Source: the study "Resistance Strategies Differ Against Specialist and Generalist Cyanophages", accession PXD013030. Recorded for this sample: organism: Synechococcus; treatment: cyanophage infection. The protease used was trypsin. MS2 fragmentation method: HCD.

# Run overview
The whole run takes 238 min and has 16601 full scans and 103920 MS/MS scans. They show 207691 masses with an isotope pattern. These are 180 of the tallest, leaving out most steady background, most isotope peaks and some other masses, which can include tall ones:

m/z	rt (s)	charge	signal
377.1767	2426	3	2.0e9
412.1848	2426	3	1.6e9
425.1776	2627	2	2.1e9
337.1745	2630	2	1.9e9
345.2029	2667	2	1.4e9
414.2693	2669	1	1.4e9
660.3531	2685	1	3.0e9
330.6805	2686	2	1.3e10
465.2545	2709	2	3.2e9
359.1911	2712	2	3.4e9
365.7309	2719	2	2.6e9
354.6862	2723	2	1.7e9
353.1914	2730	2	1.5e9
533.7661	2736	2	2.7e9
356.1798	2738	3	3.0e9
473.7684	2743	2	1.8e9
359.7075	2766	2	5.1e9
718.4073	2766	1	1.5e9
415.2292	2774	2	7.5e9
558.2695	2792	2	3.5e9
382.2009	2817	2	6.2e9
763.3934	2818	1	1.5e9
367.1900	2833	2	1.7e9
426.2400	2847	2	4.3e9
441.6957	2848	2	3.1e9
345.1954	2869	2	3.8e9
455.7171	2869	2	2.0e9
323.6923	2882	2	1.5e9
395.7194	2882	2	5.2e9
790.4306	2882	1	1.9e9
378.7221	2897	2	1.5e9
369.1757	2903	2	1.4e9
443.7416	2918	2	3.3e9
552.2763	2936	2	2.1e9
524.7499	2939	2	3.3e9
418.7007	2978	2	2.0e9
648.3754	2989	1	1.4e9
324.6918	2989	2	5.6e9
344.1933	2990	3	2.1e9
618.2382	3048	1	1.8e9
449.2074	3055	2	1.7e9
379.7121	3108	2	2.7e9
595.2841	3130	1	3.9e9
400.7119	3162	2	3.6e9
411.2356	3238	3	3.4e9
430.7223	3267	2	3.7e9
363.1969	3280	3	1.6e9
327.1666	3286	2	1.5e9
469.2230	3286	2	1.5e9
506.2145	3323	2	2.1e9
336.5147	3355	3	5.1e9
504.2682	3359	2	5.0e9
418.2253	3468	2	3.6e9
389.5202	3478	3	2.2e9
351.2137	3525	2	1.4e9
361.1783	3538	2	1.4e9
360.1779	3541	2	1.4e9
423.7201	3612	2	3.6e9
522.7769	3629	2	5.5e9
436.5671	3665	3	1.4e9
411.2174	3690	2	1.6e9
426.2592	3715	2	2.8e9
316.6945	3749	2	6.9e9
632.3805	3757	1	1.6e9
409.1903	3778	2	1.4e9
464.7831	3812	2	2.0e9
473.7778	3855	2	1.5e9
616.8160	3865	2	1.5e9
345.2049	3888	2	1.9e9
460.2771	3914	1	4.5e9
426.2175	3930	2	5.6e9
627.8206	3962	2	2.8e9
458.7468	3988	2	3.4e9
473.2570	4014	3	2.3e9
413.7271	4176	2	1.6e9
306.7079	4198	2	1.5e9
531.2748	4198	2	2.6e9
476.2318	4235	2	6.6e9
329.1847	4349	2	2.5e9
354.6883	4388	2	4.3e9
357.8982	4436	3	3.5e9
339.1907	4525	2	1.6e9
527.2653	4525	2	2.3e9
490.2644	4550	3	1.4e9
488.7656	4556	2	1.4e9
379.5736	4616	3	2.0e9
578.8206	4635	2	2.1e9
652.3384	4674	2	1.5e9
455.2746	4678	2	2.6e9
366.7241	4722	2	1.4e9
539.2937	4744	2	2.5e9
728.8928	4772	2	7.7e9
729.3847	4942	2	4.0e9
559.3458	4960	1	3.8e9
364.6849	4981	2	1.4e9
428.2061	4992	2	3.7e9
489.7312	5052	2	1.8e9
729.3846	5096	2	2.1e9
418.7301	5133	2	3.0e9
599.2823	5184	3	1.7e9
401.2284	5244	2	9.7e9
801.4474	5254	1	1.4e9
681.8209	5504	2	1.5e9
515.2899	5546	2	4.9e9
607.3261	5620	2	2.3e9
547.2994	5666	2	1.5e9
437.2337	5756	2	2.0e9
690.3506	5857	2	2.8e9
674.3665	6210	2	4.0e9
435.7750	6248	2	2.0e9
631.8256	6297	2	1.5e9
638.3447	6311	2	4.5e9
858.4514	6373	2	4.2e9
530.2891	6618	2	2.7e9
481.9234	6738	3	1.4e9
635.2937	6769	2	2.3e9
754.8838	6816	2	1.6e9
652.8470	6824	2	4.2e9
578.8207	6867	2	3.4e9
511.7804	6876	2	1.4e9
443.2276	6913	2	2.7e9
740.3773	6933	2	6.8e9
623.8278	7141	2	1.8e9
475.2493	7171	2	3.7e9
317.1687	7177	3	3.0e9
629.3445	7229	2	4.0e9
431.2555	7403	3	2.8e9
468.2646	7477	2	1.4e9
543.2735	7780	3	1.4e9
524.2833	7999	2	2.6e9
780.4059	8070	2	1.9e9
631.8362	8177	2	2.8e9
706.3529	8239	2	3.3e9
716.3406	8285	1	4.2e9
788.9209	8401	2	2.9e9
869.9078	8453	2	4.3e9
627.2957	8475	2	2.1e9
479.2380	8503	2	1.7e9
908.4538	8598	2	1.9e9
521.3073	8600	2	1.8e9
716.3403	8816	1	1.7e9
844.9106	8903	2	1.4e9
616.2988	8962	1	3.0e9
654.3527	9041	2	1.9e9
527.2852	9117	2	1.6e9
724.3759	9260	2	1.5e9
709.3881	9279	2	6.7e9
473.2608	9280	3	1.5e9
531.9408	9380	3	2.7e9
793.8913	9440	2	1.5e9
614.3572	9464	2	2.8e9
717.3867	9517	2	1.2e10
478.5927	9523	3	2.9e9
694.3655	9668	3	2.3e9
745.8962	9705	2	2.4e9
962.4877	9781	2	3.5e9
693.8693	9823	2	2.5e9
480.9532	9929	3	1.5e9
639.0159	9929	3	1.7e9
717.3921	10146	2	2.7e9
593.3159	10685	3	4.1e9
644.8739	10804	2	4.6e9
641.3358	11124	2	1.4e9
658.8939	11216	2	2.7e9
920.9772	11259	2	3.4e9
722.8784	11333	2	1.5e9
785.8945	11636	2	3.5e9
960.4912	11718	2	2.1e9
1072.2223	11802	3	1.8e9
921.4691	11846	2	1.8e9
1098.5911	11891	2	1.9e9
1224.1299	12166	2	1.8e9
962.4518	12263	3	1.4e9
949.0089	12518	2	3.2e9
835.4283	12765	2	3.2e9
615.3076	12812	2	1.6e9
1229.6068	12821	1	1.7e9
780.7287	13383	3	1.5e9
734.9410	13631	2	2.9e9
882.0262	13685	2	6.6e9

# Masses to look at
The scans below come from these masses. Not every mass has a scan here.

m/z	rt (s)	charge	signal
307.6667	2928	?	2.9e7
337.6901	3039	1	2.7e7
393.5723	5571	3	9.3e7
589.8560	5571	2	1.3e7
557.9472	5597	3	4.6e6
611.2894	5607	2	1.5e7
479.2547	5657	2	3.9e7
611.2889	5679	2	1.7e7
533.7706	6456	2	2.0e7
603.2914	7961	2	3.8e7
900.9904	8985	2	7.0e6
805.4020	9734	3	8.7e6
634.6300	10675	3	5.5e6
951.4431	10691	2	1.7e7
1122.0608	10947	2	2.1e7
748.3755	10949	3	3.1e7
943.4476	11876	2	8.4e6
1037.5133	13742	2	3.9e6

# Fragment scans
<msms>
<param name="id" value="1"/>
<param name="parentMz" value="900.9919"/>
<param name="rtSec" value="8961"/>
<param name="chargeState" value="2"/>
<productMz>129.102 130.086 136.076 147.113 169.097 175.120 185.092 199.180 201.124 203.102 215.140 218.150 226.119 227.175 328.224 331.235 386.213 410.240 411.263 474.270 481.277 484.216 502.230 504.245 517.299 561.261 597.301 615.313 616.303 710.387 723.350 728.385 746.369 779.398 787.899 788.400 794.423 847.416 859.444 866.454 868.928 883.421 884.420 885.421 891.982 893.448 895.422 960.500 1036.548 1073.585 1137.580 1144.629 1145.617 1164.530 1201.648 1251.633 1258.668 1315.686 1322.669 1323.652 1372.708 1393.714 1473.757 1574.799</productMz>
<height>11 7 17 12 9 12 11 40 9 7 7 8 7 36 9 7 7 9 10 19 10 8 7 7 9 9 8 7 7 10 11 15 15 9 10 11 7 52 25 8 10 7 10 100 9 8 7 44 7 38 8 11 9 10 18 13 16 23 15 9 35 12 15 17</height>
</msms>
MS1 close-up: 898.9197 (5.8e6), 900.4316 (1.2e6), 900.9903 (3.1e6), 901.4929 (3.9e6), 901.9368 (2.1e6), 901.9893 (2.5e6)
Annotation:
147.113 → y1
218.150 → y2
331.235 → y3
517.299 → y5
746.369 → y7
847.416 → y8
960.500 → y9
1073.585 → y10
1144.629 → y11
1201.648 → y12
1258.668 → y13
1315.686 → y14
1372.708 → y15
1473.757 → y16
1574.799 → y17
787.899 → y17^2
227.175 → b2
328.224 → b3
129.102 → y1-H2O
130.086 → y1-NH3
201.124 → y2-NH3
779.398 → y17-NH3^2
411.263 → b4-H2O
710.387 → b9-H2O
199.180 → a2
891.982 → parent-H2O^2
185.092 → internal TT-H2O
203.102 → internal TT
215.140 → internal IT
788.400 → y17^2+i
Peptide call: LITTGGGGALLTNDADLAK (99%)

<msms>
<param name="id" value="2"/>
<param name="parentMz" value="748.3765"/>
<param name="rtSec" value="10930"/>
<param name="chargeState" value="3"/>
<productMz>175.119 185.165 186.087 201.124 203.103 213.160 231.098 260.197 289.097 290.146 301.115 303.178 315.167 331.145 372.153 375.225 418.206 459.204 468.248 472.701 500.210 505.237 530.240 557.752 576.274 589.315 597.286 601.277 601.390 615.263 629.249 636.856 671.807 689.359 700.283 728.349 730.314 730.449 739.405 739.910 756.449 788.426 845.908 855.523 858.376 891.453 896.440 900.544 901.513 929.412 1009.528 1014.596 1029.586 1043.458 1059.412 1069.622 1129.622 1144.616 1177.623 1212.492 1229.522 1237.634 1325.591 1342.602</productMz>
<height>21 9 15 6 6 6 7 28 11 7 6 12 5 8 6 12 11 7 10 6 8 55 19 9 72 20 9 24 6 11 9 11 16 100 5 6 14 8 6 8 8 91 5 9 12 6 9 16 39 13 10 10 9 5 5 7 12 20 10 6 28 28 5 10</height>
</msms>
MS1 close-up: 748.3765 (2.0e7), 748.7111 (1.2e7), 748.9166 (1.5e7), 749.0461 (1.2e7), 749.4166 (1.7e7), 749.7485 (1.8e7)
Annotation:
175.119 → y1
290.146 → y2
418.206 → y3
505.237 → y4
576.274 → y5
689.359 → y6
788.426 → y7
901.513 → y8
1014.596 → y9
1129.622 → y10
331.145 → b3
459.204 → b4
530.240 → b5
601.277 → b6
730.314 → b7
858.376 → b8
929.412 → b9
1043.458 → b10
1229.522 → b12
1342.602 → b13
1212.492 → b12-NH3
1325.591 → b13-NH3
185.165 → internal LV-CO
186.087 → internal AN
213.160 → internal LV
289.097 → internal C(+57.02)Q
301.115 → internal NAD
372.153 → internal ANAD
Peptide call: AVC(+57.02)QAAEQANADLLVIASQDR (99%)

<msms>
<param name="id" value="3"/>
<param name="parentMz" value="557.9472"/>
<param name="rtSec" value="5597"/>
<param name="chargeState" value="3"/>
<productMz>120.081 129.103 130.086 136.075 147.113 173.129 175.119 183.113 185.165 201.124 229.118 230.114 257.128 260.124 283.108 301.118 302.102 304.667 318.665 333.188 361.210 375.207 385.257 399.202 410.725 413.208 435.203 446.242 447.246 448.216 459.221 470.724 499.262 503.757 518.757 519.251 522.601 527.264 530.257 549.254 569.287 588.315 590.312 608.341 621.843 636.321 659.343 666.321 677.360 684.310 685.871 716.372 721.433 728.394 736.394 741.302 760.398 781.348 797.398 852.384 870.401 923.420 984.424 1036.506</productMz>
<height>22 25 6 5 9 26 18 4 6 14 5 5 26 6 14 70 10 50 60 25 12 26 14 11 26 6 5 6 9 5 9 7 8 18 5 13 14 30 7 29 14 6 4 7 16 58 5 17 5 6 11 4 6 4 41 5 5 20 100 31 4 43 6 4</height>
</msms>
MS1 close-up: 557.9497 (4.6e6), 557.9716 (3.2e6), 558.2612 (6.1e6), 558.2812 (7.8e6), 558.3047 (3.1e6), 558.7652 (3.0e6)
Annotation:
175.119 → y1
333.188 → y3
448.216 → y4
519.251 → y5
666.321 → y6
781.348 → y7
852.384 → y8
923.420 → y9
1036.506 → y10
518.757 → y10^2
499.262 → b5
636.321 → b6
318.665 → b6^2
375.207 → b7^2
410.725 → b8^2
446.242 → b9^2
503.757 → b10^2
120.081 → F immonium
Peptide call: LRGDGHIAADFADGTR (99%)

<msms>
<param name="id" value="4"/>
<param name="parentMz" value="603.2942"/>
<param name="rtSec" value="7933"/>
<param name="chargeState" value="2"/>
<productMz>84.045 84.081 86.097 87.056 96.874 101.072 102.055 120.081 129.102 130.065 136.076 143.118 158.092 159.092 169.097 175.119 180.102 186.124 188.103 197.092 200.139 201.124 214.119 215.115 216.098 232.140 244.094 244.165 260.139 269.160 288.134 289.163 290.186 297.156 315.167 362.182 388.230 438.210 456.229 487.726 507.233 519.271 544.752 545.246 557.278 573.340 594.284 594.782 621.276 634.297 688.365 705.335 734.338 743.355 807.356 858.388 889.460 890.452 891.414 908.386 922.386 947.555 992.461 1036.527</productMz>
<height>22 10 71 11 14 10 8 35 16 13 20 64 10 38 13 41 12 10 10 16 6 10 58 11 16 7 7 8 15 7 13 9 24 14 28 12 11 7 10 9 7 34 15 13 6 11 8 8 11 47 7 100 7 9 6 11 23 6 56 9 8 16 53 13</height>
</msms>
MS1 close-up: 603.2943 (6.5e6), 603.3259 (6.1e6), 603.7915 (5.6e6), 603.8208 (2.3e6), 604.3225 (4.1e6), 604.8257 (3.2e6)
Annotation:
175.119 → y1
289.163 → y2
388.230 → y3
519.271 → y4
634.297 → y5
705.335 → y6
891.414 → y7
992.461 → y8
214.119 → b2
315.167 → b3
158.092 → y1-NH3
487.726 → y8-H2O^2
544.752 → y9-H2O^2
545.246 → y9-NH3^2
197.092 → b2-NH3
297.156 → b3-H2O
186.124 → a2
594.284 → parent-H2O^2
594.782 → parent-NH3^2
188.103 → internal NT-CO
216.098 → internal NT
260.139 → internal TW-CO
288.134 → internal TW
87.056 → N immonium
159.092 → W immonium
Peptide call: VNTWADMVNR (99%)

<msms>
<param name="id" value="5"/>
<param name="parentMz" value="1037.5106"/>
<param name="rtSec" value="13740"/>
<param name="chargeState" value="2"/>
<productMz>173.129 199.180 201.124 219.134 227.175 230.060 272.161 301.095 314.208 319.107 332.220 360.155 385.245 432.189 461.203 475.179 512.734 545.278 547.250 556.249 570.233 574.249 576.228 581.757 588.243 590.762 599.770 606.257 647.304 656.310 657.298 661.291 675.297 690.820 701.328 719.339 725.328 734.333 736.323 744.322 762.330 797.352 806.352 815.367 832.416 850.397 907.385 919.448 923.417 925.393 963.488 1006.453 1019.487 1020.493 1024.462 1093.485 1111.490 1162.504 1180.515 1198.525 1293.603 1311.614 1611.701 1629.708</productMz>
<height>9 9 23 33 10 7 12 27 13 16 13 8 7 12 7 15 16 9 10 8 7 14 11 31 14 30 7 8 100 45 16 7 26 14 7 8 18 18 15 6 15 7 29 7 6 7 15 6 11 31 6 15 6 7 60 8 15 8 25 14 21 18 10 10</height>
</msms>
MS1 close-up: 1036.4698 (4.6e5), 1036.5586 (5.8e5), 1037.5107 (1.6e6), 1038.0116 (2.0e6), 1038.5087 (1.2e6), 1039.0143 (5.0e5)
Annotation:
219.134 → y2
332.220 → y3
461.203 → b4
576.228 → b5
675.297 → b6
762.330 → b7
925.393 → b8
1024.462 → b9
1111.490 → b10
1198.525 → b11
1311.614 → b12
1629.708 → b15
201.124 → y2-H2O
314.208 → y3-H2O
744.322 → b7-H2O
907.385 → b8-H2O
1006.453 → b9-H2O
1093.485 → b10-H2O
1180.515 → b11-H2O
1293.603 → b12-H2O
1611.701 → b15-H2O
647.304 → a6
734.333 → a7
272.161 → internal SAL
301.095 → internal C(+57.02)SA-H2O
319.107 → internal C(+57.02)SA
360.155 → internal PFD
385.245 → internal SALL
432.189 → internal LC(+57.02)SA
475.179 → internal PFDD
574.249 → internal PFDDV
Peptide call: TPFDDVSYVSSLC(+57.02)SALLSL (98%)

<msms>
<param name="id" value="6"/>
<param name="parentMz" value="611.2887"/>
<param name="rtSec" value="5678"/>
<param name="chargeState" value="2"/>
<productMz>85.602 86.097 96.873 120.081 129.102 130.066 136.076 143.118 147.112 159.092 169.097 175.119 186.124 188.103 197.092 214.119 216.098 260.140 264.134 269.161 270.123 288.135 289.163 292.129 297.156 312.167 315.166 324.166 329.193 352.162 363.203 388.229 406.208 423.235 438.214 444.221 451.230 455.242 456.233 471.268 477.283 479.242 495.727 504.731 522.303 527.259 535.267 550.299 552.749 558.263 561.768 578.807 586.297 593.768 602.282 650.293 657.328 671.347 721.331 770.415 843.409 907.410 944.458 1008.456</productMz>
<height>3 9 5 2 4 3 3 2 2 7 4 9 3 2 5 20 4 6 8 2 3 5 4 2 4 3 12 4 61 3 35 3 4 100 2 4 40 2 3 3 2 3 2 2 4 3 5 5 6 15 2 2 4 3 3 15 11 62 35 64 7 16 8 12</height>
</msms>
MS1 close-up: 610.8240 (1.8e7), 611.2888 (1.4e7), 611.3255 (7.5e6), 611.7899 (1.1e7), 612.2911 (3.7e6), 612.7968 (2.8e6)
Against scan 4, this peptide measures about 15.99 Da heavier. Recurring here: scan 4's b2, b3, y1, y2 and y3. Moved by the same mass: that scan's y4 to 535.267, y5 to 650.293, y6 to 721.331, y7 to 907.410, y8 to 1008.456.
Annotation:
175.119 → y1
289.163 → y2
388.229 → y3
535.267 → y4
650.293 → y5
721.331 → y6
907.410 → y7
1008.456 → y8
504.731 → y8^2
214.119 → b2
315.166 → b3
471.268 → y4-CH4SO
586.297 → y5-CH4SO
657.328 → y6-CH4SO
352.162 → y6-H2O^2
843.409 → y7-CH4SO
944.458 → y8-CH4SO
495.727 → y8-H2O^2
552.749 → y9-H2O^2
197.092 → b2-NH3
297.156 → b3-H2O
186.124 → a2
602.282 → parent-H2O^2
159.092 → W immonium
Peptide call: VNTWADM(+15.99)VNR (99%)

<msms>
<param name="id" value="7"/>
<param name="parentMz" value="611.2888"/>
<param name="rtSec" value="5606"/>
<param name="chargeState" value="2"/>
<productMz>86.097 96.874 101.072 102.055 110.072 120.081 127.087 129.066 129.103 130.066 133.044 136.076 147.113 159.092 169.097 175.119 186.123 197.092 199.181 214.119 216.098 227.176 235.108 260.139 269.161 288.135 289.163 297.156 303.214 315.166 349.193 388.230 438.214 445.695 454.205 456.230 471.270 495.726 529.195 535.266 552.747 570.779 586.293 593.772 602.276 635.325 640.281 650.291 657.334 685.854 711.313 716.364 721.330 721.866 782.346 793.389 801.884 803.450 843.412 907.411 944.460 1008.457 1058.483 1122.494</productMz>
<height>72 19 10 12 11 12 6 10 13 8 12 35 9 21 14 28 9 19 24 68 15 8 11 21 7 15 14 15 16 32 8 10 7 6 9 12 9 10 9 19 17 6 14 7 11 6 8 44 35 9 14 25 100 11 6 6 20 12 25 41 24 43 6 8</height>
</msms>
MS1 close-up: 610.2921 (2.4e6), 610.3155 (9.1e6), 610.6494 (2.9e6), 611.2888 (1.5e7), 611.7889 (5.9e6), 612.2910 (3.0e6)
The same precursor as scan 6. The peaks in common include scan 6's y1, y2, y3, y4, y5, y6, y7 and y8.
Annotation:
175.119 → y1
289.163 → y2
388.230 → y3
535.266 → y4
650.291 → y5
721.330 → y6
907.411 → y7
454.205 → y7^2
1008.457 → y8
1122.494 → y9
214.119 → b2
315.166 → b3
471.270 → y4-CH4SO
586.293 → y5-CH4SO
657.334 → y6-CH4SO
843.412 → y7-CH4SO
445.695 → y7-NH3^2
944.460 → y8-CH4SO
495.726 → y8-H2O^2
552.747 → y9-H2O^2
197.092 → b2-NH3
297.156 → b3-H2O
186.123 → a2
216.098 → internal NT
260.139 → internal TW-CO
288.135 → internal TW
159.092 → W immonium
Peptide call: VNTWADM(+15.99)VNR (99%)

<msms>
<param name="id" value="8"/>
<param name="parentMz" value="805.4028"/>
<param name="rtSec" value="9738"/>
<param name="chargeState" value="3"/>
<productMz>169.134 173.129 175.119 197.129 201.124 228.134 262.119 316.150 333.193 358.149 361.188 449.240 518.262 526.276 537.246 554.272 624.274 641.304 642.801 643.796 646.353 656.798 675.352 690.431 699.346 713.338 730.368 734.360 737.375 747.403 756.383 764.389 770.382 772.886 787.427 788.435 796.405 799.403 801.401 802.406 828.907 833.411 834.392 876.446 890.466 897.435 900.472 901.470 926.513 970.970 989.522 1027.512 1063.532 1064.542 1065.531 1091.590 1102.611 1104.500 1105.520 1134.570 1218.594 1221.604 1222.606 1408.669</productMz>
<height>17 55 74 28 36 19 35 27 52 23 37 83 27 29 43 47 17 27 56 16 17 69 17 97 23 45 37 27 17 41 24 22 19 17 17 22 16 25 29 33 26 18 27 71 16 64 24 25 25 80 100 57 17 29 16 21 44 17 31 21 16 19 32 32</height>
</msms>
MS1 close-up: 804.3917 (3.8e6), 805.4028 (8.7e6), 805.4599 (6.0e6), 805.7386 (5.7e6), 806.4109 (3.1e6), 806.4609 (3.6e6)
Annotation:
175.119 → y1
646.353 → y5
747.403 → y6
876.446 → y7
989.522 → y8
1102.611 → y9
764.389 → y13^2
828.907 → y14^2
897.435 → y15^2
970.970 → y16^2
1027.512 → y17^2
737.375 → y19^3
756.383 → y20^3
262.119 → b3
361.188 → b4
656.798 → b12^2
713.338 → b13^2
730.368 → y6-NH3
333.193 → a4
799.403 → parent-H2O^3
Peptide call: FGGVIFHEAC(+57.02)GHLLETTQIER (99%)

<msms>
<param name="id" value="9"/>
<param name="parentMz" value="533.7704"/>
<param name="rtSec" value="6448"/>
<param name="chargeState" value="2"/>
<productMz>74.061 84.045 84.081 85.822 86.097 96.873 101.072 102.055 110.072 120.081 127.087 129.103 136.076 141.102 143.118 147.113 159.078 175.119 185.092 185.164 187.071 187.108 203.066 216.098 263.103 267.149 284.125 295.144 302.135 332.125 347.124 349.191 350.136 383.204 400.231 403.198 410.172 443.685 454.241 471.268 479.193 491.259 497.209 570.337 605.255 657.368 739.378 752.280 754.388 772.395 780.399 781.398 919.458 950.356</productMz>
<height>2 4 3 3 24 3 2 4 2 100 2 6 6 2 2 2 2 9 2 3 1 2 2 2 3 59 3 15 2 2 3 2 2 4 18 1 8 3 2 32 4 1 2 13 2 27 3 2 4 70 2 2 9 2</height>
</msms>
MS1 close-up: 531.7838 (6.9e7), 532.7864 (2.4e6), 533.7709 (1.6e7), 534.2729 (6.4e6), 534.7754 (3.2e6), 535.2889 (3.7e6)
Annotation:
175.119 → y1
400.231 → y3
471.268 → y4
570.337 → y5
657.368 → y6
772.395 → y7
919.458 → y8
295.144 → b2
410.172 → b3
497.209 → b4
383.204 → y3-NH3
454.241 → y4-NH3
754.388 → y7-H2O
479.193 → b4-H2O
267.149 → a2
187.108 → internal SV
203.066 → internal N(+0.98)S
263.103 → internal FN(+0.98)
284.125 → internal N(+0.98)SV-H2O
302.135 → internal N(+0.98)SV
332.125 → internal FN(+0.98)S-H2O
350.136 → internal FN(+0.98)S
84.045 → Q-NH3 immonium
101.072 → Q immonium
120.081 → F immonium
Peptide call: FFN(+0.98)SVAPQR (99%)

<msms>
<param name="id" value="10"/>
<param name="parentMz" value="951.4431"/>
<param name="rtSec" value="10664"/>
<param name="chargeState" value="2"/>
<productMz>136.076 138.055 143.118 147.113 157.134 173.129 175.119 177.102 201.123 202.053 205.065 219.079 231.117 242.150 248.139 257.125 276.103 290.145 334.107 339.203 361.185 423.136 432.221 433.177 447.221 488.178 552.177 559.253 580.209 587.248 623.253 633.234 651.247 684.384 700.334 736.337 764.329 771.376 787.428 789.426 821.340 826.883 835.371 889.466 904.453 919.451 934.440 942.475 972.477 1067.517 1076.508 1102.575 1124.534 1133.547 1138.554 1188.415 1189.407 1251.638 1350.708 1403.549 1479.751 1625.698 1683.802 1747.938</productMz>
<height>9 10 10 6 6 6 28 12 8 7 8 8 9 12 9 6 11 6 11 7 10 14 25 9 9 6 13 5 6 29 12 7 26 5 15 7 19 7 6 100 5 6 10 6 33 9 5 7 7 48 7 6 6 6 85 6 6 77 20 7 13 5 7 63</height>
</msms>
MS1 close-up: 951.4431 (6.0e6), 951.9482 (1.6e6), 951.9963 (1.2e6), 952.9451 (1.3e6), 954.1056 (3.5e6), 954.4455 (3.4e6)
Annotation:
175.119 → y1
290.145 → y2
361.185 → y3
432.221 → y4
789.426 → y7
904.453 → y8
1067.517 → y9
1138.554 → y10
1251.638 → y11
1350.708 → y12
1479.751 → y13
1683.802 → y15
219.079 → b2
276.103 → b3
423.136 → b4
552.177 → b5
651.247 → b6
764.329 → b7
835.371 → b8
488.178 → b5-CH4SO
587.248 → b6-CH4SO
633.234 → b6-H2O
700.334 → b7-CH4SO
771.376 → b8-CH4SO
934.440 → b9-CH4SO
623.253 → a6
736.337 → a7
919.451 → parent-CH4SO^2
205.065 → internal M(+15.99)G
334.107 → internal GM(+15.99)E
433.177 → internal GM(+15.99)EV
136.076 → Y immonium
Peptide call: AM(+15.99)GM(+15.99)EVIAYDPFIAADR (99%)

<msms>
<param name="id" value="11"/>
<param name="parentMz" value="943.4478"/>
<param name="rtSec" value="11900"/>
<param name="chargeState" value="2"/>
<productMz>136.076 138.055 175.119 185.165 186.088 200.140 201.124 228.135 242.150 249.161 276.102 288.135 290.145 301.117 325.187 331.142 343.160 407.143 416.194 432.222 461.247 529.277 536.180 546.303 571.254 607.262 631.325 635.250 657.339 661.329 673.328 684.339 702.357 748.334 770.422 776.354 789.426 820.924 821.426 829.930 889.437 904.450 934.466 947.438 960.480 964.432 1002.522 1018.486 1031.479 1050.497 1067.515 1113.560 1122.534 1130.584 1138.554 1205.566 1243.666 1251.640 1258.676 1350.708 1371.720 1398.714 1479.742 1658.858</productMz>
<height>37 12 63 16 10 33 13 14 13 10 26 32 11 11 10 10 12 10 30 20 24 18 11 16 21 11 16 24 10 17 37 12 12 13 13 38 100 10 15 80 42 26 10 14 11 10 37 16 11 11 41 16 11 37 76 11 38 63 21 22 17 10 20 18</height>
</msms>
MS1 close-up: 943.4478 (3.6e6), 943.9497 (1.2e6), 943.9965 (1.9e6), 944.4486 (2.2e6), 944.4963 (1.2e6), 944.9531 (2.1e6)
Against scan 10, this peptide measures about 15.99 Da lighter. The peaks in common include that scan's y4, y7, y8, y9, y10, y11, y12 and y13. Shifted by that mass: scan 10's b4 to 407.143, b5 to 536.180, b6 to 635.250, b7 to 748.334.
Annotation:
175.119 → y1
290.145 → y2
432.222 → y4
789.426 → y7
904.450 → y8
1067.515 → y9
1138.554 → y10
1251.640 → y11
1350.708 → y12
1479.742 → y13
276.102 → b3
407.143 → b4
536.180 → b5
635.250 → b6
748.334 → b7
1050.497 → y9-NH3
571.254 → b6-CH4SO
684.339 → b7-CH4SO
964.432 → b9-H2O
607.262 → a6
136.076 → Y immonium
Peptide call: AM(+15.99)GMEVIAYDPFIAADR (85%); alternatively AMGM(+15.99)EVIAYDPFIAADR (15%)
The site of the modification is ambiguous.

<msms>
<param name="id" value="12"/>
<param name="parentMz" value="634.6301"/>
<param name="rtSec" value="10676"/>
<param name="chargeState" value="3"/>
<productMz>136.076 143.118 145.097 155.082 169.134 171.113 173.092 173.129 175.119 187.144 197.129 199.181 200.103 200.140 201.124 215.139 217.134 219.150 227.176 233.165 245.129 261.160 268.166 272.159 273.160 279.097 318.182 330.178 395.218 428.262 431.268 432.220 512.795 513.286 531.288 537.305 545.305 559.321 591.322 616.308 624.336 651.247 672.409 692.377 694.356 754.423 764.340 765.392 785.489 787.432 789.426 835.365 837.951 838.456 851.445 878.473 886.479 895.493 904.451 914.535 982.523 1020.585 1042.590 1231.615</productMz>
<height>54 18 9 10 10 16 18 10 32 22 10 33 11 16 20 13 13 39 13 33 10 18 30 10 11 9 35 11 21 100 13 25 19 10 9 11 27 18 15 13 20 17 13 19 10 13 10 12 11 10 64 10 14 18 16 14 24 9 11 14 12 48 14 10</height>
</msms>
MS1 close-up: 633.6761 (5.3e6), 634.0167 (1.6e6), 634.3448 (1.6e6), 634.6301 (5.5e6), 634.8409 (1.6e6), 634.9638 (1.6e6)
The same neutral mass as scan 10, in a different charge state and at about the same time. Recurring here: that scan's b6, b7, b8, y1, y4, y7 and y8.
Annotation:
175.119 → y1
432.220 → y4
545.305 → y5
273.160 → y5^2
692.377 → y6
789.426 → y7
395.218 → y7^2
904.451 → y8
651.247 → b6
764.340 → b7
835.365 → b8
155.082 → b2-CH4SO
136.076 → Y immonium
Peptide call: AM(+15.99)GM(+15.99)EVIAYDPFIAADR (99%)

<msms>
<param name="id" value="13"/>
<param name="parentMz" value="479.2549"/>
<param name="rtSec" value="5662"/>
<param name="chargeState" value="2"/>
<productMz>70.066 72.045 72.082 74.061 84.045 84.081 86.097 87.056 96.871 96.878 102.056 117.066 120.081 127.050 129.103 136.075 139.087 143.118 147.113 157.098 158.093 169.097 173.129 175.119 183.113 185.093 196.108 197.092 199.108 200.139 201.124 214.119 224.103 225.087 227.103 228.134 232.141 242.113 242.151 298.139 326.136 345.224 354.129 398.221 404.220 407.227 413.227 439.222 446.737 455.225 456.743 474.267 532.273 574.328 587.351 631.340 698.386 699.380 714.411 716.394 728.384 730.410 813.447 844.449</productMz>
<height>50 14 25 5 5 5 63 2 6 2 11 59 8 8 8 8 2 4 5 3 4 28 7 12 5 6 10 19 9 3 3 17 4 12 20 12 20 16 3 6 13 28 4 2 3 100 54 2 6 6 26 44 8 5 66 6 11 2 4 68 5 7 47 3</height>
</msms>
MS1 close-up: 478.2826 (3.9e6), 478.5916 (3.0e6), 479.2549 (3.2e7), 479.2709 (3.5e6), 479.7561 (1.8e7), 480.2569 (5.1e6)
Annotation:
175.119 → y1
232.141 → y2
345.224 → y3
474.267 → y4
587.351 → y5
716.394 → y6
813.447 → y7
407.227 → y7^2
242.113 → b2
158.093 → y1-NH3
698.386 → y6-H2O
398.221 → y7-H2O^2
224.103 → b2-H2O
117.066 → a1
214.119 → a2
199.108 → internal PE-CO
227.103 → internal PE
70.066 → P immonium
84.045 → E-H2O immonium
86.097 → L/I immonium
102.056 → E immonium
Peptide call: (+57.02)-SPELEIGR (80%)

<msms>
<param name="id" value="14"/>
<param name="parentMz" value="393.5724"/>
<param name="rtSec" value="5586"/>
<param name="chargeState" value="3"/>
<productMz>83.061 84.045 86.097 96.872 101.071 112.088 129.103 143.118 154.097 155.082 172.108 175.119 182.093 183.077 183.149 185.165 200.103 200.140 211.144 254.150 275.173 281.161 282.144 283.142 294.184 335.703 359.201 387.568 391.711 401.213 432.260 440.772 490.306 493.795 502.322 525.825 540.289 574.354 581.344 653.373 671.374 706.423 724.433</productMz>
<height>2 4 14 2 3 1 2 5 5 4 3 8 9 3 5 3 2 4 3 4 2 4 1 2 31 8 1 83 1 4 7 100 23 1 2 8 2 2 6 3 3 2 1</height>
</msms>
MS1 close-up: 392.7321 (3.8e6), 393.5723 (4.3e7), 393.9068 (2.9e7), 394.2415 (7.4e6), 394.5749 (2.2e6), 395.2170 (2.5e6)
Annotation:
175.119 → y1
401.213 → y3
335.703 → y5^2
440.772 → y7^2
294.184 → y7^3
490.306 → y8^2
525.825 → y9^2
200.103 → b2
540.289 → y4-NH3
653.373 → y5-NH3
432.260 → y7-NH3^2
182.093 → b2-H2O
183.077 → b2-NH3
281.161 → b3-H2O
282.144 → b3-NH3
493.795 → b9-H2O^2
101.071 → a1
172.108 → a2
387.568 → parent-H2O^3
183.149 → internal PL-CO
211.144 → internal PL
706.423 → internal PLLRPE
84.045 → E-H2O immonium
86.097 → L/I immonium
112.088 → R-NH3 immonium
Peptide call: QAVPLLRPER (99%)

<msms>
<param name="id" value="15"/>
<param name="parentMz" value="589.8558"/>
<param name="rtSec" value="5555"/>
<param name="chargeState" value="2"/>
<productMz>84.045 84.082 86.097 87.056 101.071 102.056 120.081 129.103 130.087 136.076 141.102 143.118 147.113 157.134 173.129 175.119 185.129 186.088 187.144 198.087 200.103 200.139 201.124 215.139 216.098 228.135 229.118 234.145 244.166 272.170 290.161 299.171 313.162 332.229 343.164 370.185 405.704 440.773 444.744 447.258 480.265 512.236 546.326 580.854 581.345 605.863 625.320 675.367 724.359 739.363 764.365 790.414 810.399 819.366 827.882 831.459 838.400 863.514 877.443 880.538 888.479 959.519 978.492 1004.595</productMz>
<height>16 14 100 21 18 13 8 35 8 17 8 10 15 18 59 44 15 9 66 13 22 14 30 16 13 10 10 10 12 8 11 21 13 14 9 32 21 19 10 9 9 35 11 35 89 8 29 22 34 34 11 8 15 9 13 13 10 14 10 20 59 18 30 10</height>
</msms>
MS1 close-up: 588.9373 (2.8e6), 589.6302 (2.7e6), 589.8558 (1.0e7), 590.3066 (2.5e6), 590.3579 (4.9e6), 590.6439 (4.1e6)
The same neutral mass as scan 14, at another charge. Recurring here: scan 14's b2, y1 and y7^2.
Annotation:
175.119 → y1
880.538 → y7
440.773 → y7^2
200.103 → b2
299.171 → b3
1004.595 → b9
863.514 → y7-NH3
101.071 → a1
580.854 → parent-H2O^2
581.345 → parent-NH3^2
84.045 → E-H2O immonium
86.097 → L/I immonium
102.056 → E immonium
Peptide call: QAVPLLRPER (75%)

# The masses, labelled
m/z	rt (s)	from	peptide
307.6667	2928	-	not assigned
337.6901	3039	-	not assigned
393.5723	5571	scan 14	QAVPLLRPER
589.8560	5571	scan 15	QAVPLLRPER (uncertain)
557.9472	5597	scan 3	LRGDGHIAADFADGTR
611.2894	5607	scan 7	VNTWADM(+15.99)VNR
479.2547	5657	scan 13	(+57.02)-SPELEIGR (uncertain)
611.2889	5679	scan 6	VNTWADM(+15.99)VNR
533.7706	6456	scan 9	FFN(+0.98)SVAPQR
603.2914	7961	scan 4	VNTWADMVNR
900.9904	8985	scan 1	LITTGGGGALLTNDADLAK
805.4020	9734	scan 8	FGGVIFHEAC(+57.02)GHLLETTQIER
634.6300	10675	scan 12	AM(+15.99)GM(+15.99)EVIAYDPFIAADR
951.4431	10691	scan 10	AM(+15.99)GM(+15.99)EVIAYDPFIAADR
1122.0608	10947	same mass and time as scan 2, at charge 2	AVC(+57.02)QAAEQANADLLVIASQDR
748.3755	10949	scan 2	AVC(+57.02)QAAEQANADLLVIASQDR
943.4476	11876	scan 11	AM(+15.99)GMEVIAYDPFIAADR (site uncertain)
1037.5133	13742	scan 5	TPFDDVSYVSSLC(+57.02)SALLSL